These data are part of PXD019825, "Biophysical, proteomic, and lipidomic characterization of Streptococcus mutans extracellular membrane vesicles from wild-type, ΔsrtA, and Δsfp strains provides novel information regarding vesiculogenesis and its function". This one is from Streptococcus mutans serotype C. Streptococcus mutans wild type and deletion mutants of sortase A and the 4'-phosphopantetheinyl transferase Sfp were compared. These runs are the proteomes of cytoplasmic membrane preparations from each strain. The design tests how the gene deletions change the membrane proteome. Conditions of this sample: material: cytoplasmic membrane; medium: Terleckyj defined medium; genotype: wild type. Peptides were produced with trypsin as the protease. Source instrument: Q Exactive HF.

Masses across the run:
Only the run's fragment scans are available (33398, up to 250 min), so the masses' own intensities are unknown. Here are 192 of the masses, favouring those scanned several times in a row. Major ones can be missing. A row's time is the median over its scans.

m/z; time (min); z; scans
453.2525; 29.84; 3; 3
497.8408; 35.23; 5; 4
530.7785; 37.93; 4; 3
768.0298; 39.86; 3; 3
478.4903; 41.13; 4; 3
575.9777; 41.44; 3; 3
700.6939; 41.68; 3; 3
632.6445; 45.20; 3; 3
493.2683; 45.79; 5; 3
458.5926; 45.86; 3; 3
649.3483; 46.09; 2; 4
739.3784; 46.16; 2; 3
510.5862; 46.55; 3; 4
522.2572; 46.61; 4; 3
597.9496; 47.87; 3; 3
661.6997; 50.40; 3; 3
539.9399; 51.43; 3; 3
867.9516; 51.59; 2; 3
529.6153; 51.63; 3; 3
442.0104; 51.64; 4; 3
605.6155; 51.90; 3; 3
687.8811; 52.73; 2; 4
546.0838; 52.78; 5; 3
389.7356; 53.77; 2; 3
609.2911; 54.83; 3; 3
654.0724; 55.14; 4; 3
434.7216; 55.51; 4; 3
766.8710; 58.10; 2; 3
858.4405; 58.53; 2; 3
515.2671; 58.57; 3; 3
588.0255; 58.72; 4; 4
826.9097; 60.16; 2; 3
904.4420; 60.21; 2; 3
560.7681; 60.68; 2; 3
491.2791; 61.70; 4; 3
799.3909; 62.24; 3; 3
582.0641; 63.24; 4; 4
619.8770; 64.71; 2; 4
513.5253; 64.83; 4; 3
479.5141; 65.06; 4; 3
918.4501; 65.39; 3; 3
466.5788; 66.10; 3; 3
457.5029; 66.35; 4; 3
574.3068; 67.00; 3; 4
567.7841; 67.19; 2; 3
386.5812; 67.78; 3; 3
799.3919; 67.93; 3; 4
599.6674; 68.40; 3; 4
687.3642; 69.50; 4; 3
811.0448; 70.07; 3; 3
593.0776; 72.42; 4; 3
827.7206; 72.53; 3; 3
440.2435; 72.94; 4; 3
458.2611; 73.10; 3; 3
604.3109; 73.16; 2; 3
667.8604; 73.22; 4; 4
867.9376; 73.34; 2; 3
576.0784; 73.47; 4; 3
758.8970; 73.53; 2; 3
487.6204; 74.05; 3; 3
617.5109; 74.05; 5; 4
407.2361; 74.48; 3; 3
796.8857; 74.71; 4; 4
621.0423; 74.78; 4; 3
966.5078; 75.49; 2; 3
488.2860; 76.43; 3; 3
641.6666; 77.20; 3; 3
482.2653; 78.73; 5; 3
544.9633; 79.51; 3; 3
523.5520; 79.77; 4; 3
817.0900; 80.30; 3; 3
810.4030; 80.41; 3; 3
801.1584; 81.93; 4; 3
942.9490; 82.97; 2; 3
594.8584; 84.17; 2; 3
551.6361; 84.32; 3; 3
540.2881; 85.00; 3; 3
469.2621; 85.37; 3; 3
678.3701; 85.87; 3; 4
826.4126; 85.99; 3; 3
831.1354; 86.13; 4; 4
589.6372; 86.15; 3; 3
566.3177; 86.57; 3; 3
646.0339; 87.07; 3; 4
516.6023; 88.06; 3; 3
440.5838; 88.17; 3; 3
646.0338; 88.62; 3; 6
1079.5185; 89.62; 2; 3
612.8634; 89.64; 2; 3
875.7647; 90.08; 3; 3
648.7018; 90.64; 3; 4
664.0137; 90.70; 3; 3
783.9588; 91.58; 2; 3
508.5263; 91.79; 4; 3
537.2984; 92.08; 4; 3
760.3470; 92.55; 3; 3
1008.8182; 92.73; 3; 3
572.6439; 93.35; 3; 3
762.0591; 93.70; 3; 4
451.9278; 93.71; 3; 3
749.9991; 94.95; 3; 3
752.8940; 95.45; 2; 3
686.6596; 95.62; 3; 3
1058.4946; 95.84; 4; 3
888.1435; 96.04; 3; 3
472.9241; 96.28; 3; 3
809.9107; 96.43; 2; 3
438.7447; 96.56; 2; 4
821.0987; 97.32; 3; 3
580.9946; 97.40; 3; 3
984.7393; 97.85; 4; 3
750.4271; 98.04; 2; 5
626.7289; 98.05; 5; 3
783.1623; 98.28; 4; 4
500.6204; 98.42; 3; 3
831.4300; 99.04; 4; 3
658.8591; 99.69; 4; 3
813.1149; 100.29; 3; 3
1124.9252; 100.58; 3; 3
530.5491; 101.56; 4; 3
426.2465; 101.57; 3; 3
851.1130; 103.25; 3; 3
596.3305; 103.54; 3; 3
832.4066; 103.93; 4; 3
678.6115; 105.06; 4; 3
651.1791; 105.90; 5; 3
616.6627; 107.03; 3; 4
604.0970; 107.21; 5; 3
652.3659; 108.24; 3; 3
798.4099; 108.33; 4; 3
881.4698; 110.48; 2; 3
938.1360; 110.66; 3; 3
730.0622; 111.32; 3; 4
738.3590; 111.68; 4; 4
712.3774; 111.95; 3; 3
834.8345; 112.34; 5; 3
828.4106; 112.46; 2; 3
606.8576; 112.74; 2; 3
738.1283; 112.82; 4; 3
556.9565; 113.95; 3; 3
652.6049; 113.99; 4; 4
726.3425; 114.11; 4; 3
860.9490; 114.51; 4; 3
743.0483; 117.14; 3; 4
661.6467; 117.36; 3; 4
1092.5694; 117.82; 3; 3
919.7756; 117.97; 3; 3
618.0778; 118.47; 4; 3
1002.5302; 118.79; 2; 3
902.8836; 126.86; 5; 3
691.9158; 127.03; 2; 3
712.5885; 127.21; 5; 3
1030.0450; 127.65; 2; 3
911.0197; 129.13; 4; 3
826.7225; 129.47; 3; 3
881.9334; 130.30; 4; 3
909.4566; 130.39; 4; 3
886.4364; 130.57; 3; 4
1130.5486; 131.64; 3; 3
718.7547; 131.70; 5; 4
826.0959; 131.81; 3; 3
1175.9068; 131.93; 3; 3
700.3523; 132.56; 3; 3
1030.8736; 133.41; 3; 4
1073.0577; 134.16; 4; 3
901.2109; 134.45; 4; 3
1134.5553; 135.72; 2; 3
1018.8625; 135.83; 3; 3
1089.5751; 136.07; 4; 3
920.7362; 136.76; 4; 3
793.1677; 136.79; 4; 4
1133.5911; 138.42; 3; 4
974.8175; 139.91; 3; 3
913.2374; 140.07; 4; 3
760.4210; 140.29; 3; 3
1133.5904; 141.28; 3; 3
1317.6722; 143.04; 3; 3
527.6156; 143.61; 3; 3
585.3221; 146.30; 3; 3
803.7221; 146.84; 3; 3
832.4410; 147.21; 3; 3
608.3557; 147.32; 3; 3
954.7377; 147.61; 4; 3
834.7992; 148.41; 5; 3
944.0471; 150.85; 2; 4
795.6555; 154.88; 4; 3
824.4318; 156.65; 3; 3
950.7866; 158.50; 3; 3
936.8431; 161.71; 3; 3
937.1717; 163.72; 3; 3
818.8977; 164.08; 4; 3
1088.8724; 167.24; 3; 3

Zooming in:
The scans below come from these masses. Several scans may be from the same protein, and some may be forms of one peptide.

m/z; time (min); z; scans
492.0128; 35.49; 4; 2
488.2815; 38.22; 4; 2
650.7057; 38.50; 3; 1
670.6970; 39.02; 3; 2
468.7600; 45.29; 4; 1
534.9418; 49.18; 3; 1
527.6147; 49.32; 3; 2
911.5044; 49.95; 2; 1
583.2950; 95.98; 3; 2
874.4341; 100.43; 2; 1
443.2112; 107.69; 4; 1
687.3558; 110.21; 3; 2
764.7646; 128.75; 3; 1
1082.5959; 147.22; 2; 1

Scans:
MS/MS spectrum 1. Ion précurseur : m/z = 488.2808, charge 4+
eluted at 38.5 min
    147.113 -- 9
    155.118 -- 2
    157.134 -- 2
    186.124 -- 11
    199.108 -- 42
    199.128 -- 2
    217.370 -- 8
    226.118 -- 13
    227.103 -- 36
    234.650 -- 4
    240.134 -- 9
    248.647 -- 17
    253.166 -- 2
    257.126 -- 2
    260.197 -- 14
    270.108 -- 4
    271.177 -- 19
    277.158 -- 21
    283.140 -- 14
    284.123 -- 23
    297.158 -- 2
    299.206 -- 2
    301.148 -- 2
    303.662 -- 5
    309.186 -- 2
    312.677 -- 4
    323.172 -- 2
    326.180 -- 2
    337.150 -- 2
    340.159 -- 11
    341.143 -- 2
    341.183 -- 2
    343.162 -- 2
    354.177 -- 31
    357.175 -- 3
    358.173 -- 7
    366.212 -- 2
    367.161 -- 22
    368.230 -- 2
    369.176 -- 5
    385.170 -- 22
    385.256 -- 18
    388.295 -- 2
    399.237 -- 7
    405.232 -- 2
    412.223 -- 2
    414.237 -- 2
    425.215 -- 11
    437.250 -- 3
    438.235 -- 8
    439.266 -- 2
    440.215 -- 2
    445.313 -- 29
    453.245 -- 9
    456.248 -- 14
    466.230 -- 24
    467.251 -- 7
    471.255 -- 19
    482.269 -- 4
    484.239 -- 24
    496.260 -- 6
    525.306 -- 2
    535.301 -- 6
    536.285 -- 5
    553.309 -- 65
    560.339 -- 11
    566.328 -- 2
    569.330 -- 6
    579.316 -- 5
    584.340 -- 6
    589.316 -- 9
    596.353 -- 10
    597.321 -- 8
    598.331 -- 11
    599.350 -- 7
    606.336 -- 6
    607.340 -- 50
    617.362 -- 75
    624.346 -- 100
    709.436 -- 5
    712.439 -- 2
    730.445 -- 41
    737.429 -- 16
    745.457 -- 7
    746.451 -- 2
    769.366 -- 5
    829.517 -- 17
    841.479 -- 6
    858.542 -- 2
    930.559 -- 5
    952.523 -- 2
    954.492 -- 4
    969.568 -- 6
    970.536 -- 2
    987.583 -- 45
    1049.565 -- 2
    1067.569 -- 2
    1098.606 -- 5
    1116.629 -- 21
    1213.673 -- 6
Ion assignments: 147.113: y1+ +K, 260.197: y2+ +L, 388.295: y3+ +K, 445.313: y4+ +G, 560.339: y5+ +D, 617.362: y6+ +G, 309.186: y6++, 730.445: y7+ +I, 829.517: y8+ +V, 930.559: y9+ +T, 987.583: y10+ +G, 1116.629: y11+ +E, 1213.673: y12+ +P, 607.340: y12++, 405.232: y12+++, 271.177: b3+ +KAA, 368.230: b4+ +P, 248.647: b5++ +Q, 553.309: b6+ +G, 277.158: b6++, 624.346: b7+ +A, 312.677: b7++, 737.429: b8+ +I, 482.269: b10++ +PE, 599.350: y6-H2O+, 712.439: y7-H2O+, 969.568: y10-H2O+, 1098.606: y11-H2O+, 598.331: y12-H2O++, 253.166: b3-H2O+, 240.134: b5-NH3++, 535.301: b6-H2O+, 536.285: b6-NH3+, 606.336: b7-H2O+, 596.353: a7+, 709.436: a8+, 186.124: GK internal, 199.108: PE-CO internal, 226.118: PQ internal, 227.103: PE internal, 257.126: QGA internal, 283.140: PQG internal, 284.123: PEG internal, 297.158: APQ internal, 299.206: GKL internal, 301.148: DGK internal, 343.162: IGDG internal, 354.177: APQG internal, 358.173: GDGK internal, 385.170: PEGT internal, 414.237: DGKL internal, 484.239: PEGTV internal, 597.321: PEGTVI internal
Interpretation: KAAPQGAIPEGTVIGDGKLK
Certainty: confident, 99%
From: PTS system mannose-specific EIIAB component (IGS65_009095, A0AAX1K2V9)

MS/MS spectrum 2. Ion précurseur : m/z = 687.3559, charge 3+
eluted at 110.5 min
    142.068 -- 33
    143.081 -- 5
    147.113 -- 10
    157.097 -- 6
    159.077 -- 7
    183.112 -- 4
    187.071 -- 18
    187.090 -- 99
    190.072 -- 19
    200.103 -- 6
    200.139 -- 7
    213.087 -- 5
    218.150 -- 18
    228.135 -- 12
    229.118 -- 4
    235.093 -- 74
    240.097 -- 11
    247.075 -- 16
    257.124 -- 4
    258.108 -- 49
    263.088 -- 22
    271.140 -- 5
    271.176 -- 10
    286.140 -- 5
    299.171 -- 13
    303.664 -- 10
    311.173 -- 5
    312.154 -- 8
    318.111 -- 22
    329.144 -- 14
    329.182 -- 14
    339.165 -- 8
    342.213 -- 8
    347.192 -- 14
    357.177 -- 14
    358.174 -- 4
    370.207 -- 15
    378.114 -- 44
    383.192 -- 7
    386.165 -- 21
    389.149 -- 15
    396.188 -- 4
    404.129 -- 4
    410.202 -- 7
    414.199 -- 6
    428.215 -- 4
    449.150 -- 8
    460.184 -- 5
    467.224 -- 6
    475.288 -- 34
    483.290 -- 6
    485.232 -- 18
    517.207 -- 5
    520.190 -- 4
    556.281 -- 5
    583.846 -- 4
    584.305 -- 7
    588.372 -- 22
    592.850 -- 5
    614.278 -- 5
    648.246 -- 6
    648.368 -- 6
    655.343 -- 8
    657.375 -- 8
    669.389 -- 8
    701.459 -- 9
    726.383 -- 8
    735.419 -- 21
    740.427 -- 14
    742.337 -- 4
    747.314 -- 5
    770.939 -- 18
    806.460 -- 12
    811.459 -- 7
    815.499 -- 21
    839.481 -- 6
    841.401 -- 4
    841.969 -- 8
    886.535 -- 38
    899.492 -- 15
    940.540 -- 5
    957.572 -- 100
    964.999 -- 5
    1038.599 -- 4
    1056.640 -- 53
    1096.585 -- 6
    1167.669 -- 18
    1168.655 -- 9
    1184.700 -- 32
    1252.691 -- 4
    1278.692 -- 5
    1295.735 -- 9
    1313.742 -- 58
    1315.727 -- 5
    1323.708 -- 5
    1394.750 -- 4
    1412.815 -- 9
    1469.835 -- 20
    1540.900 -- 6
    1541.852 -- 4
Ion assignments: 147.113: y1+ +K, 218.150: y2+ +A, 347.192: y3+ +E, 475.288: y4+ +K, 588.372: y5+ +I, 701.459: y6+ +I, 815.499: y7+ +N, 886.535: y8+ +A, 957.572: y9+ +A, 1056.640: y10+ +V, 1184.700: y11+ +Q, 592.850: y11++, 1313.742: y12+ +E, 657.375: y12++, 1412.815: y13+ +V, 1469.835: y14+ +G, 735.419: y14++, 770.939: y15++ +A, 806.460: y16++ +A, 841.969: y17++ +A, 899.492: y18++ +D, 964.999: y19++ +M, 263.088: b2+ +MM, 378.114: b3+ +D, 449.150: b4+ +A, 520.190: b5+ +A, 648.246: b7+ +AG, 747.314: b8+ +V, 200.139: y2-H2O+, 329.182: y3-H2O+, 940.540: y9-NH3+, 1167.669: y11-NH3+, 583.846: y11-H2O++, 1295.735: y12-H2O+, 648.368: y12-H2O++, 235.093: a2+, 143.081: AA internal, 157.097: GV internal, 159.077: DA-CO internal, 187.071: DA internal, 200.103: AAG internal, 228.135: QV internal, 229.118: VE internal, 240.097: EQ-H2O internal, 247.075: MD internal, 257.124: AAN internal, 258.108: EQ internal, 271.140: AAAG internal, 286.140: GVE internal, 299.171: QVA internal, 318.111: MDA internal, 329.144: DAAA internal, 339.165: VEQ-H2O internal, 357.177: VEQ internal, 370.207: QVAA internal, 389.149: MDAA internal, 414.199: GVEQ internal, 428.215: EQVA internal
Interpretation: MMDAAAGVEQVAANIIKEAK
Certainty: confident, 99%
From: PTS system mannose-specific EIIAB component (IGS65_009095, A0AAX1K2V9)

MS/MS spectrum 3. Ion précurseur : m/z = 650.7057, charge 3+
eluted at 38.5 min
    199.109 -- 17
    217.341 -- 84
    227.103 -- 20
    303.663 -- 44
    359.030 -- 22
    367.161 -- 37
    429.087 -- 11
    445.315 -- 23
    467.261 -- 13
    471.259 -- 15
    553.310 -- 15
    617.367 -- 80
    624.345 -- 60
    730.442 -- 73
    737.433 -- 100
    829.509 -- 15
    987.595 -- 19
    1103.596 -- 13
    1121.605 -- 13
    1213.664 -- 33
Same neutral mass as scan 1, at another charge and at about the same time. Recurring here: that scan's b7+, b8+, y4+, y6+, y7+, y8+, y10+ and y12+.
Ion assignments: 445.315: y4+, 617.367: y6+ +GD, 730.442: y7+ +I, 829.509: y8+ +V, 987.595: y10+ +GT, 1213.664: y12+ +PE, 553.310: b6+, 624.345: b7+ +A, 737.433: b8+ +I, 1121.605: b12+, 1103.596: b12-H2O+, 199.109: PE-CO internal, 227.103: PE internal, 467.261: PQGAI internal
Interpretation: KAAPQGAIPEGTVIGDGKLK
Certainty: probable, 90%
From: PTS system mannose-specific EIIAB component (IGS65_009095, A0AAX1K2V9)

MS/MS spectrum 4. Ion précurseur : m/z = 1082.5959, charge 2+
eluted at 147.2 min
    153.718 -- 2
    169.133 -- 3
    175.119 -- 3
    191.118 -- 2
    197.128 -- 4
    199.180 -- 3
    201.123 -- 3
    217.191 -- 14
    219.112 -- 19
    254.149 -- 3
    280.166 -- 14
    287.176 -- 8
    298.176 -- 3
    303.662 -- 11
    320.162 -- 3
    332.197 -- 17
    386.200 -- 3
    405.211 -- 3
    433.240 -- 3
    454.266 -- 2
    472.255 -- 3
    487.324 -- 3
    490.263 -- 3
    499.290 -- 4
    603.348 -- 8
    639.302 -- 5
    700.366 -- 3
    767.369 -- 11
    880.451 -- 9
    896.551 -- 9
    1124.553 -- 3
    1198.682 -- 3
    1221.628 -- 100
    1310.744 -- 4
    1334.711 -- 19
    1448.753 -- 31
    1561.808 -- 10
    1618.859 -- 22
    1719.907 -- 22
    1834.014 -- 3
Ion assignments: 175.119: y1+ +R, 405.211: y3+ +TE, 639.302: y5+ +AY, 767.369: y6+ +Q, 880.451: y7+ +I, 1221.628: y10+ +PML, 1334.711: y11+ +L, 1448.753: y12+ +N, 1618.859: y14+ +GL, 1719.907: y15+ +T, 219.112: b2+ +FA, 332.197: b3+ +I, 603.348: b6+ +ITG, 191.118: a2+, 386.200: TGLN internal
Interpretation: FAIITGLNLPMLIQAYTER
Certainty: confident, 99%
From: PTS system mannose-specific EIIAB component (IGS65_009095, A0AAX1K2V9)

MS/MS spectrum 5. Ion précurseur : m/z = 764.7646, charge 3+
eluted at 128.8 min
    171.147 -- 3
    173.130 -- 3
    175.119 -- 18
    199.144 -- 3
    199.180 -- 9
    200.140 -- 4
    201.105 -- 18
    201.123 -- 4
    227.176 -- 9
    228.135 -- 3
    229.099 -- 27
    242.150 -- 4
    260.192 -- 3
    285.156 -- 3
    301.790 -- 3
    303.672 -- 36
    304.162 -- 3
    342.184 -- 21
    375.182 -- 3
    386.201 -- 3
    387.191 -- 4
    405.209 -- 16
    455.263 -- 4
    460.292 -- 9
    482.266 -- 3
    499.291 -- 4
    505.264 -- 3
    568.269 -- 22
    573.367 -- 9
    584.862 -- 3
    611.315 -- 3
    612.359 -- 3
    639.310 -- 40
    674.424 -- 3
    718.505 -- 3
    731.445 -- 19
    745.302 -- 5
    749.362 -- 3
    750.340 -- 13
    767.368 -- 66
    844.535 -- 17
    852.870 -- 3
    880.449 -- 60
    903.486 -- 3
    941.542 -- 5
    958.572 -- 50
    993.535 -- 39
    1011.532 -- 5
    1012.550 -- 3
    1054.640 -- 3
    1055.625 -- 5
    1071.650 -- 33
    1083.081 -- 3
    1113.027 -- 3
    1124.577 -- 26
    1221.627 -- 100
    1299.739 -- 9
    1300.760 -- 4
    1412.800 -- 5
Against scan 4, the neutral mass is about 128.09 Da heavier. Shared peaks include that scan's y1+, y3+, y5+, y6+, y7+ and y10+. Shifted by that mass: that scan's b3+ to 460.292 (b4+ here), b6+ to 731.445 (b7+ here).
Ion assignments: 175.119: y1+ +R, 304.162: y2+ +E, 405.209: y3+ +T, 568.269: y4+ +Y, 639.310: y5+ +A, 767.368: y6+ +Q, 880.449: y7+ +I, 993.535: y8+ +L, 1124.577: y9+ +M, 1221.627: y10+ +P, 611.315: y10++, 460.292: b4+, 674.424: b6+ +IT, 731.445: b7+ +G, 844.535: b8+ +L, 958.572: b9+ +N, 1071.650: b10+ +L, 584.862: b11++ +P, 1299.739: b12+ +M, 749.362: y6-H2O+, 750.340: y6-NH3+, 375.182: y6-H2O++, 941.542: b9-NH3+, 1054.640: b10-NH3+, 199.180: II-CO internal, 200.140: LN-CO internal, 201.105: PM-CO internal, 227.176: II internal, 228.135: LN internal, 229.099: PM internal, 242.150: IQ internal, 285.156: GLN internal, 342.184: LPM internal, 386.201: TGLN internal
Interpretation: KFAIITGLNLPMLIQAYTER
Certainty: confident, 99%
From: PTS system mannose-specific EIIAB component (IGS65_009095, A0AAX1K2V9)

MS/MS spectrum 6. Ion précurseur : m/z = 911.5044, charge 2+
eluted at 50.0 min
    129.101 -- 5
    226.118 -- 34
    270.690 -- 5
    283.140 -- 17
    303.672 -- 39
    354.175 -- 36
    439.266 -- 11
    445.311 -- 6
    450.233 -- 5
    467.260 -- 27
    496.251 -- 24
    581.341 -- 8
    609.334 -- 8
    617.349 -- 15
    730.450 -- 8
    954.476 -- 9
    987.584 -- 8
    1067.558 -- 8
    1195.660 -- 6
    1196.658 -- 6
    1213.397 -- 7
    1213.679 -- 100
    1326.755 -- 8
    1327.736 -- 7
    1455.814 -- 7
Compared with scan 1, the neutral mass is about 128.10 Da lighter. Shared peaks include that scan's y4+, y7+, y10+ and y12+. Shifted by that mass: scan 1's b7+ to 496.251 (b6+ here), b8+ to 609.334 (b7+ here).
Ion assignments: 445.311: y4+, 730.450: y7+ +IGD, 987.584: y10+ +GTV, 1213.679: y12+ +PE, 1326.755: y13+ +I, 496.251: b6+, 609.334: b7+ +I, 129.101: y1-H2O+, 1195.660: y12-H2O+, 1196.658: y12-NH3+, 581.341: a7+, 226.118: PQ internal, 283.140: PQG internal, 354.175: APQG internal, 467.260: PQGAI internal
Interpretation: AAPQGAIPEGTVIGDGKLK
Certainty: probable, 90%
From: PTS system mannose-specific EIIAB component (IGS65_009095, A0AAX1K2V9)

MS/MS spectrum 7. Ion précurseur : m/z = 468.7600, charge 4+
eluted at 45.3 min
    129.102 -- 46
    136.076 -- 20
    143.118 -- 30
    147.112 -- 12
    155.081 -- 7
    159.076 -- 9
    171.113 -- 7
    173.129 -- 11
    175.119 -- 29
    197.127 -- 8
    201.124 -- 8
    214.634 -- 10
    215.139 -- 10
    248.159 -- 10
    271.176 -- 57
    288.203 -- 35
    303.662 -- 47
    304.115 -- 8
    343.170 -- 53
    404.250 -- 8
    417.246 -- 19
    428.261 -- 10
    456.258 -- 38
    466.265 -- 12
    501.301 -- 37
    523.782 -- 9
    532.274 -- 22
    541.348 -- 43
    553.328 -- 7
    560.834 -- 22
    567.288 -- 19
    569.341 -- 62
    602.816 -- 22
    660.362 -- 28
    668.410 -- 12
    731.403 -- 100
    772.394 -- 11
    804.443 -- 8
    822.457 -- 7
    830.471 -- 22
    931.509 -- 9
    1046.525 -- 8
Ion assignments: 175.119: y1+ +R, 288.203: y2+ +L, 417.246: y3+ +E, 532.274: y4+ +D, 660.362: y5+ +K, 731.403: y6+ +A, 830.471: y7+ +V, 931.509: y8+ +T, 466.265: y8++, 523.782: y9++ +D, 567.288: y10++ +S, 602.816: y11++ +A, 343.170: b3+ +ADR, 456.258: b4+ +I, 569.341: b5+ +I, 668.410: b6+ +V, 271.176: y2-NH3+, 159.076: a2+, 428.261: a4+, 541.348: a5+, 143.118: VA-CO internal, 171.113: VA internal, 173.129: TV-CO internal, 201.124: TV internal, 304.115: SDT internal
Interpretation: ADRIIVASDTVAKDELR
Certainty: confident, 99%
From: PTS system mannose-specific EIIAB component (IGS65_009095, A0AAX1K2V9)

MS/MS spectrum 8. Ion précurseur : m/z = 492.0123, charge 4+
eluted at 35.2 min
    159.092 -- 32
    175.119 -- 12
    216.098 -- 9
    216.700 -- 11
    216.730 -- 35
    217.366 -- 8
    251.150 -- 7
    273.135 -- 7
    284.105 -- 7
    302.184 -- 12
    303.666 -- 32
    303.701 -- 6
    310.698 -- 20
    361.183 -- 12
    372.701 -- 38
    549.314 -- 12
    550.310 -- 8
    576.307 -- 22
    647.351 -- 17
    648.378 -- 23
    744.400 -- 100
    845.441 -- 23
Ion assignments: 175.119: y1+ +R, 361.183: y3+ +AD, 576.307: y5+ +SK, 647.351: y6+ +A, 744.400: y7+ +P, 372.701: y7++, 845.441: y8+ +T, 549.314: b5+, 648.378: b6+ +V, 216.098: TN internal, 251.150: LH internal, 159.092: immonium W
Interpretation: LLHGQVATNWTPASKADR
Certainty: probable, 90%
From: PTS system mannose-specific EIIAB component (IGS65_009095, A0AAX1K2V9)

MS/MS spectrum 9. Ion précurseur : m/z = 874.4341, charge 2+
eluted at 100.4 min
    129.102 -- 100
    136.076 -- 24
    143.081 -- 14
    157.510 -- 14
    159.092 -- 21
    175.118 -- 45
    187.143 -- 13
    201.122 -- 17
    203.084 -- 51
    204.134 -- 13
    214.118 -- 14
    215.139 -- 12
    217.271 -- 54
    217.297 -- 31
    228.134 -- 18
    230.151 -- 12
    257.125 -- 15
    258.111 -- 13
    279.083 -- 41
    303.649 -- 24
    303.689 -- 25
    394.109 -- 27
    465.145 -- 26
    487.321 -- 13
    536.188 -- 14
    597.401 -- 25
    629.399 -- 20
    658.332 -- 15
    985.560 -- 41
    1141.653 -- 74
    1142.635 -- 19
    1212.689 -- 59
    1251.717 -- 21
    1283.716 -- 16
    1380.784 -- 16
Ion assignments: 487.321: y4+, 629.399: y6+ +AA, 985.560: y9+ +EQV, 1141.653: y11+ +GV, 1212.689: y12+ +A, 1283.716: y13+ +A, 279.083: b2+ +M[Oxidation]M, 394.109: b3+ +D, 465.145: b4+ +A, 536.188: b5+ +A, 129.102: y1-H2O+, 214.118: AAA internal, 228.134: AGV internal, 257.125: AAN internal
Interpretation: M[Oxidation]MDAAAGVEQVAANIIK
Certainty: possible, 50%
Other contenders: MM[Oxidation]DAAAGVEQVAANIIK - possible, 40%
From: PTS system mannose-specific EIIAB component (IGS65_009095, A0AAX1K2V9)

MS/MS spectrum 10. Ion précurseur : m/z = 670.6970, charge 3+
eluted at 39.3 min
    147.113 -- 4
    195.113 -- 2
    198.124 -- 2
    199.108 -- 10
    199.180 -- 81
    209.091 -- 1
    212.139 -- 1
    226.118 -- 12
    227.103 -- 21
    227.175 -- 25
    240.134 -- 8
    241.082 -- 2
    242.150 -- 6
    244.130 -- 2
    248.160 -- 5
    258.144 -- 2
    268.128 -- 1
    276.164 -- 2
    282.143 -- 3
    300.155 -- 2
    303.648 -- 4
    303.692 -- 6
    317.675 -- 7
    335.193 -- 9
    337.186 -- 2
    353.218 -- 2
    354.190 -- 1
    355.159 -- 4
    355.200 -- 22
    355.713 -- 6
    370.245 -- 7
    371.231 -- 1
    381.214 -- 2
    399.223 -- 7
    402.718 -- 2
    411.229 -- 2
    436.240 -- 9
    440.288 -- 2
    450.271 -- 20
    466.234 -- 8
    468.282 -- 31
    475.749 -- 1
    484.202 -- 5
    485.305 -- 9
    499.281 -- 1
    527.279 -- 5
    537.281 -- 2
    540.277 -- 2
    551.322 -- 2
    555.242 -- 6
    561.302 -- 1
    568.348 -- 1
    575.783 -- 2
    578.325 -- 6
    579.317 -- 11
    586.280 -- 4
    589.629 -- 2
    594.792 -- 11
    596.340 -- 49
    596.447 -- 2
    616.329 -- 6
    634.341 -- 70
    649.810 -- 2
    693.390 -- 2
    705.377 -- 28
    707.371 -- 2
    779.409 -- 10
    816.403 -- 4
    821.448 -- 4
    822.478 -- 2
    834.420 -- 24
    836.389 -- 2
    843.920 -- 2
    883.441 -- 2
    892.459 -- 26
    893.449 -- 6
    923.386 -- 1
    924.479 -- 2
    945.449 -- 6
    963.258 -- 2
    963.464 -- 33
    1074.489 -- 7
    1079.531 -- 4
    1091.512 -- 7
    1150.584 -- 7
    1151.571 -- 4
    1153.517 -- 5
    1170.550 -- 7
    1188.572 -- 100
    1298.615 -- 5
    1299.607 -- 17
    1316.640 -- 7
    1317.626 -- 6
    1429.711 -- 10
Ion assignments: 147.113: y1+ +K, 248.160: y2+ +T, 335.193: y3+ +S, 436.240: y4+ +T, 537.281: y5+ +T, 634.341: y6+ +P, 317.675: y6++, 705.377: y7+ +A, 834.420: y8+ +E, 963.464: y9+ +E, 1091.512: y10+ +Q, 1188.572: y11+ +P, 594.792: y11++, 1316.640: y12+ +Q, 1429.711: y13+ +L, 779.409: y14++ +K, 843.920: y15++ +E, 892.459: y16++ +P, 227.175: b2+ +IL, 616.329: y6-H2O+, 816.403: y8-H2O+, 945.449: y9-H2O+, 1074.489: y10-NH3+, 1170.550: y11-H2O+, 586.280: y11-NH3++, 1298.615: y12-H2O+, 1299.607: y12-NH3+, 649.810: y12-H2O++, 883.441: y16-H2O++, 199.180: a2+, 198.124: QP-CO internal, 199.108: PT internal, 209.091: PE-H2O internal, 226.118: QP internal, 227.103: PE internal, 240.134: EK-H2O internal, 242.150: LQ internal, 258.144: EK internal, 282.143: PTT-H2O internal, 300.155: PTT internal, 337.186: PEK-H2O internal, 353.218: EKL-H2O internal, 355.159: PQE internal, 355.200: PEK internal, 370.245: KLQ internal, 371.231: EKL internal, 468.282: LPEK internal, 484.202: PQEE internal, 555.242: PQEEA internal, 596.340: PEKLQ internal, 693.390: PEKLQP internal
Interpretation: ILPEKLQPQEEAPTTSTK
Certainty: confident, 99%
From: PTS system mannose-specific EIIAB component (IGS65_009095, A0AAX1K2V9)

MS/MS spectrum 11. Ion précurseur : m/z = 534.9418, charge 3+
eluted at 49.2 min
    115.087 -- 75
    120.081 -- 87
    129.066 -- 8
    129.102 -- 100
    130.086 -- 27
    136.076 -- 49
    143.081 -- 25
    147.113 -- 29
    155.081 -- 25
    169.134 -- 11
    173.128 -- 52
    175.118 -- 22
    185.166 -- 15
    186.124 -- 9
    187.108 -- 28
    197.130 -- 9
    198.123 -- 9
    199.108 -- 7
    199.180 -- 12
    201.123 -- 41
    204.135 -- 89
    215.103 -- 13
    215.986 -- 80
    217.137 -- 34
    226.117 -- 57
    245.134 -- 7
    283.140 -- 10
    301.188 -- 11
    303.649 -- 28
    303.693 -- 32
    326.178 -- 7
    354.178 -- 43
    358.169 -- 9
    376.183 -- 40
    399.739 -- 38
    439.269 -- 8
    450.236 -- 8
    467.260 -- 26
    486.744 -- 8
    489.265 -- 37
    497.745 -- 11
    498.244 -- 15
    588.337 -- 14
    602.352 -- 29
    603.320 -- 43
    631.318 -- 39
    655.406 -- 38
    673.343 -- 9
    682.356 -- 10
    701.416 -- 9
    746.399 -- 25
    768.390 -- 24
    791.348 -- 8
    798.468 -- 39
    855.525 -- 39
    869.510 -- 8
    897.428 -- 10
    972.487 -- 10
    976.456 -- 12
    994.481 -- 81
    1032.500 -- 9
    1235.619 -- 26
Ion assignments: 147.113: y1+ +K, 204.135: y2+ +G, 376.183: y4+ +GD, 489.265: y5+ +I, 245.134: y5++, 588.337: y6+ +V, 746.399: y8+ +GT, 897.428: y9+ +E[Cation:Na], 994.481: y10+ +P, 497.745: y10++, 1235.619: y13+ +GAI, 143.081: b2+ +AA, 129.102: y1-H2O+, 130.086: y1-NH3+, 186.124: y2-H2O+, 187.108: y2-NH3+, 358.169: y4-H2O+, 673.343: y14-H2O++, 115.087: a2+, 283.140: PQG internal, 354.178: APQG internal, 467.260: PQGAI internal
Interpretation: AAPQGAIPEGTVIGDGK, carrying a sodium ion in place of a proton (+21.982 Da) at an undetermined site
Certainty: probable, 90%
From: PTS system mannose-specific EIIAB component (IGS65_009095, A0AAX1K2V9)

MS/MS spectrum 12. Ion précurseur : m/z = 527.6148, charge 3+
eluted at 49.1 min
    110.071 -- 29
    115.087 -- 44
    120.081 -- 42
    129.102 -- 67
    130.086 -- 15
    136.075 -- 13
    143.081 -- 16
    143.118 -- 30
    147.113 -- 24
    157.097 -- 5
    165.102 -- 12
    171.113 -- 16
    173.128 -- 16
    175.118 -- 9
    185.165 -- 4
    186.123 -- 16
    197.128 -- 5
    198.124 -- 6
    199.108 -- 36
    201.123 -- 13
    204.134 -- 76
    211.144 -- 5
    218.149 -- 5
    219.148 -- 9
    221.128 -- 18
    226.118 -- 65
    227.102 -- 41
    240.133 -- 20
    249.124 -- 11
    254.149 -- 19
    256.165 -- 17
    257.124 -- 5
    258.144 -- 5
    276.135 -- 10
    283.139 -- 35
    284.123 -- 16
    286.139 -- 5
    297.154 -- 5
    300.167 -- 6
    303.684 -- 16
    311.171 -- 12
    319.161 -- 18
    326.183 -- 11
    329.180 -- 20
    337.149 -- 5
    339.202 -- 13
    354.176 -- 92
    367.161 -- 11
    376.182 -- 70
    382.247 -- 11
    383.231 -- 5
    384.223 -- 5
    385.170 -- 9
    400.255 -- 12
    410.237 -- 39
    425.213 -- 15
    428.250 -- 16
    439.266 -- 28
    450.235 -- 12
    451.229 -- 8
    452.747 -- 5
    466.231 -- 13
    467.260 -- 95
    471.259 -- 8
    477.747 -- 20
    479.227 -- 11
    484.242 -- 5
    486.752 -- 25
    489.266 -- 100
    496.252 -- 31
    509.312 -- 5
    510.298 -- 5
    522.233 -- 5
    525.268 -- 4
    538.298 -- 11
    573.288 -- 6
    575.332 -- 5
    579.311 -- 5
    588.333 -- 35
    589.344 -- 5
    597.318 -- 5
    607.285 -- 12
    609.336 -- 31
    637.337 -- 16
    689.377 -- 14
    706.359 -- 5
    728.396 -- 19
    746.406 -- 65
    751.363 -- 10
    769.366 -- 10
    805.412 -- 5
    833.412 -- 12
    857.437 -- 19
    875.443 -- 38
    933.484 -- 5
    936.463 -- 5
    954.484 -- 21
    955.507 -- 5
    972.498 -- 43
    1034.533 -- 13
Relative to scan 11, this peptide measures about 21.98 Da lighter. Recurring here: that scan's b2+, y1+, y2+, y4+, y5+, y6+ and y8+. Shifted by that mass, divided by the ion's charge: that scan's y9+ to 875.443, y10+ to 972.498, y10++ to 486.752.
Ion assignments: 147.113: y1+ +K, 204.134: y2+ +G, 319.161: y3+ +D, 376.182: y4+ +G, 489.266: y5+ +I, 588.333: y6+ +V, 689.377: y7+ +T, 746.406: y8+ +G, 875.443: y9+ +E, 972.498: y10+ +P, 486.752: y10++, 143.081: b2+ +AA, 240.133: b3+ +P, 425.213: b5+ +QG, 496.252: b6+ +A, 609.336: b7+ +I, 129.102: y1-H2O+, 130.086: y1-NH3+, 186.123: y2-H2O+, 471.259: y5-H2O+, 728.396: y8-H2O+, 857.437: y9-H2O+, 954.484: y10-H2O+, 477.747: y10-H2O++, 479.227: b6-NH3+, 115.087: a2+, 257.124: QGA internal, 258.144: GTV internal, 283.139: PQG internal, 284.123: PEG internal, 286.139: IGD internal, 297.154: APQ internal, 339.202: GAIP internal, 354.176: APQG internal, 385.170: PEGT internal, 467.260: PQGAI internal, 484.242: PEGTV internal
Interpretation: AAPQGAIPEGTVIGDGK
Certainty: confident, 99%
From: PTS system mannose-specific EIIAB component (IGS65_009095, A0AAX1K2V9)

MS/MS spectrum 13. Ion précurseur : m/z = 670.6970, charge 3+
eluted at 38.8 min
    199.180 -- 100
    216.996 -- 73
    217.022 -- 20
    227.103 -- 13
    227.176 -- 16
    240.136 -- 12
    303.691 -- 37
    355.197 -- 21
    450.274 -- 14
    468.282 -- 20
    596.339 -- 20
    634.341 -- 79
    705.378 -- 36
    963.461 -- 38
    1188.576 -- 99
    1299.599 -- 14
The same precursor as scan 10. Recurring here: scan 10's b2+, y6+, y7+, y9+ and y11+.
Ion assignments: 634.341: y6+, 705.378: y7+ +A, 963.461: y9+ +EE, 1188.576: y11+ +PQ, 227.176: b2+ +IL, 1299.599: y12-NH3+, 199.180: a2+, 227.103: PE internal, 355.197: PEK internal, 468.282: LPEK internal, 596.339: PEKLQ internal
Interpretation: ILPEKLQPQEEAPTTSTK
Certainty: probable, 90%
From: PTS system mannose-specific EIIAB component (IGS65_009095, A0AAX1K2V9)

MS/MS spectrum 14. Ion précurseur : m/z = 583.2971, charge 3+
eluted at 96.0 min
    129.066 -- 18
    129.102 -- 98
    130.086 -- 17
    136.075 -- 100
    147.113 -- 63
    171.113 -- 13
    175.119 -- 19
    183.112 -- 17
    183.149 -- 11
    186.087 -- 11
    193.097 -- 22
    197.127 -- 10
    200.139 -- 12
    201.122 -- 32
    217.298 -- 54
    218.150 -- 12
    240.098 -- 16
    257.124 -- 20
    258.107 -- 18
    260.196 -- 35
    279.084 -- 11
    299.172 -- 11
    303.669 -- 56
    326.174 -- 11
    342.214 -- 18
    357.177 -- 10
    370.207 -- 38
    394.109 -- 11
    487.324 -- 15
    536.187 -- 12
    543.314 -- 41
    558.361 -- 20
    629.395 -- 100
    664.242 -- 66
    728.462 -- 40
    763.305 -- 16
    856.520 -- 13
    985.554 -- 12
Ion assignments: 147.113: y1+ +K, 260.196: y2+ +I, 487.324: y4+ +NI, 558.361: y5+ +A, 629.395: y6+ +A, 728.462: y7+ +V, 856.520: y8+ +Q, 985.554: y9+ +E, 279.084: b2+ +M[Oxidation]M, 394.109: b3+ +D, 536.187: b5+ +AA, 664.242: b7+ +AG, 763.305: b8+ +V, 129.102: y1-H2O+, 130.086: y1-NH3+, 257.124: AAN internal, 258.107: DAA internal, 299.172: QVA internal, 357.177: VEQ internal, 370.207: QVAA internal
Interpretation: M[Oxidation]MDAAAGVEQVAANIIK
Certainty: possible, 60%
Other contenders: MM[Oxidation]DAAAGVEQVAANIIK - possible, 40%
From: PTS system mannose-specific EIIAB component (IGS65_009095, A0AAX1K2V9)

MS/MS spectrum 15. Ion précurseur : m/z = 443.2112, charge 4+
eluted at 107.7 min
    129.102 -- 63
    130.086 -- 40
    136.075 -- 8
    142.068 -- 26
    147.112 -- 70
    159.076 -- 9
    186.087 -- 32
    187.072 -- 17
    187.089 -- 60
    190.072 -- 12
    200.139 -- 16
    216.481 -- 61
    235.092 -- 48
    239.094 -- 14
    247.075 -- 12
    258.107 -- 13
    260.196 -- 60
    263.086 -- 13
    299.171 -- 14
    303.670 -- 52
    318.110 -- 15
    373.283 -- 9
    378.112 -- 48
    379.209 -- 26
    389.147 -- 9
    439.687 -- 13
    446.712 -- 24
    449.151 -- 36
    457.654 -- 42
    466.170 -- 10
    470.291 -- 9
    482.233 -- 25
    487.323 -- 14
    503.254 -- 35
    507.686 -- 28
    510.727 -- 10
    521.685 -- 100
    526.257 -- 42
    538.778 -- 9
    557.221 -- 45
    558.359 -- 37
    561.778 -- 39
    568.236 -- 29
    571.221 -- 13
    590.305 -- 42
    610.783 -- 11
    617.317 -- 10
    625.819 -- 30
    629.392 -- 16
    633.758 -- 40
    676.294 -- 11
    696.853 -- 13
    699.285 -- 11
Against scan 2, the neutral mass is about 290.23 Da lighter. The peaks in common include that scan's b2+, b3+, b4+ and y1+. Moved by the same mass, divided by the ion's charge: that scan's y14++ to 590.305 (y11++ here), y15++ to 625.819 (y12++ here), y17++ to 696.853 (y14++ here).
Ion assignments: 147.112: y1+ +K, 260.196: y2+ +I, 373.283: y3+ +I, 487.323: y4+ +N, 558.359: y5+ +A, 629.392: y6+ +A, 590.305: y11++, 625.819: y12++ +A, 696.853: y14++ +AA, 263.086: b2+ +MM, 378.112: b3+ +D, 449.151: b4+ +A, 129.102: y1-H2O+, 130.086: y1-NH3+, 470.291: y4-NH3+, 503.254: y9-H2O++, 617.317: y12-NH3++, 235.092: a2+, 258.107: DAA internal, 299.171: QVA internal, 318.110: MDA internal, 389.147: MDAA internal
Interpretation: MMDAAAGVEQVAANIIK + a calcium ion in place of two protons (+37.947 Da) (site open)
Certainty: probable, 90%
From: PTS system mannose-specific EIIAB component (IGS65_009095, A0AAX1K2V9)

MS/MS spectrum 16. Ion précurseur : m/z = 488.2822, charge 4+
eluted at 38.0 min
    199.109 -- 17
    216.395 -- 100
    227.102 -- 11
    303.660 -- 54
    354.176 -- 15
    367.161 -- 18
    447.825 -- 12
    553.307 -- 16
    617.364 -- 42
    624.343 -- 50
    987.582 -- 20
Same neutral mass as scan 3, in a different charge state. Shared peaks include scan 3's b6+, b7+, y6+ and y10+.
Ion assignments: 617.364: y6+, 987.582: y10+, 553.307: b6+, 624.343: b7+ +A, 354.176: APQG internal
Interpretation: KAAPQGAIPEGTVIGDGKLK
Certainty: possible, 60%
Other contenders: something else - possible, 40%
From: PTS system mannose-specific EIIAB component (IGS65_009095, A0AAX1K2V9), if the peptide is right

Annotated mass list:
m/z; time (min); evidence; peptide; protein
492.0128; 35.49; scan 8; LLHGQVATNWTPASKADR; PTS system mannose-specific EIIAB component (A0AAX1K2V9)
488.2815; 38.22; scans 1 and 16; KAAPQGAIPEGTVIGDGKLK; PTS system mannose-specific EIIAB component (A0AAX1K2V9)
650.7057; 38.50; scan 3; KAAPQGAIPEGTVIGDGKLK; PTS system mannose-specific EIIAB component (A0AAX1K2V9)
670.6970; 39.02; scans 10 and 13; ILPEKLQPQEEAPTTSTK; PTS system mannose-specific EIIAB component (A0AAX1K2V9)
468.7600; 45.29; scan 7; ADRIIVASDTVAKDELR; PTS system mannose-specific EIIAB component (A0AAX1K2V9)
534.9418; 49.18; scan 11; AAPQGAIPEGTVIGDGK with a sodium ion in place of a proton (+21.982 Da); the site is not settled; PTS system mannose-specific EIIAB component (A0AAX1K2V9)
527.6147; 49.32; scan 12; AAPQGAIPEGTVIGDGK; PTS system mannose-specific EIIAB component (A0AAX1K2V9)
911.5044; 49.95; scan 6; AAPQGAIPEGTVIGDGKLK; PTS system mannose-specific EIIAB component (A0AAX1K2V9)
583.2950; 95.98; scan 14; M[Oxidation]MDAAAGVEQVAANIIK (site uncertain); PTS system mannose-specific EIIAB component (A0AAX1K2V9)
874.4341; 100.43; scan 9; M[Oxidation]MDAAAGVEQVAANIIK (site uncertain); PTS system mannose-specific EIIAB component (A0AAX1K2V9)
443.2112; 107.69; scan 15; MMDAAAGVEQVAANIIK and a calcium ion in place of two protons (+37.947 Da), position not fixed by the fragments; PTS system mannose-specific EIIAB component (A0AAX1K2V9)
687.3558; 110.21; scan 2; MMDAAAGVEQVAANIIKEAK; PTS system mannose-specific EIIAB component (A0AAX1K2V9)
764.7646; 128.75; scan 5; KFAIITGLNLPMLIQAYTER; PTS system mannose-specific EIIAB component (A0AAX1K2V9)
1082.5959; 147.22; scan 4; FAIITGLNLPMLIQAYTER; PTS system mannose-specific EIIAB component (A0AAX1K2V9)

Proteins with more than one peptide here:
- Scans 1, 2, 3, 4, 5, 6, 7, 8, 9, 10, 11, 12, 13, 14 and 15: 10 peptides of PTS system mannose-specific EIIAB component (IGS65_009095, A0AAX1K2V9). These scans cover residues 88-127, 132-169 and 179-210 of its 330 residues. Scan 16 may belong here too.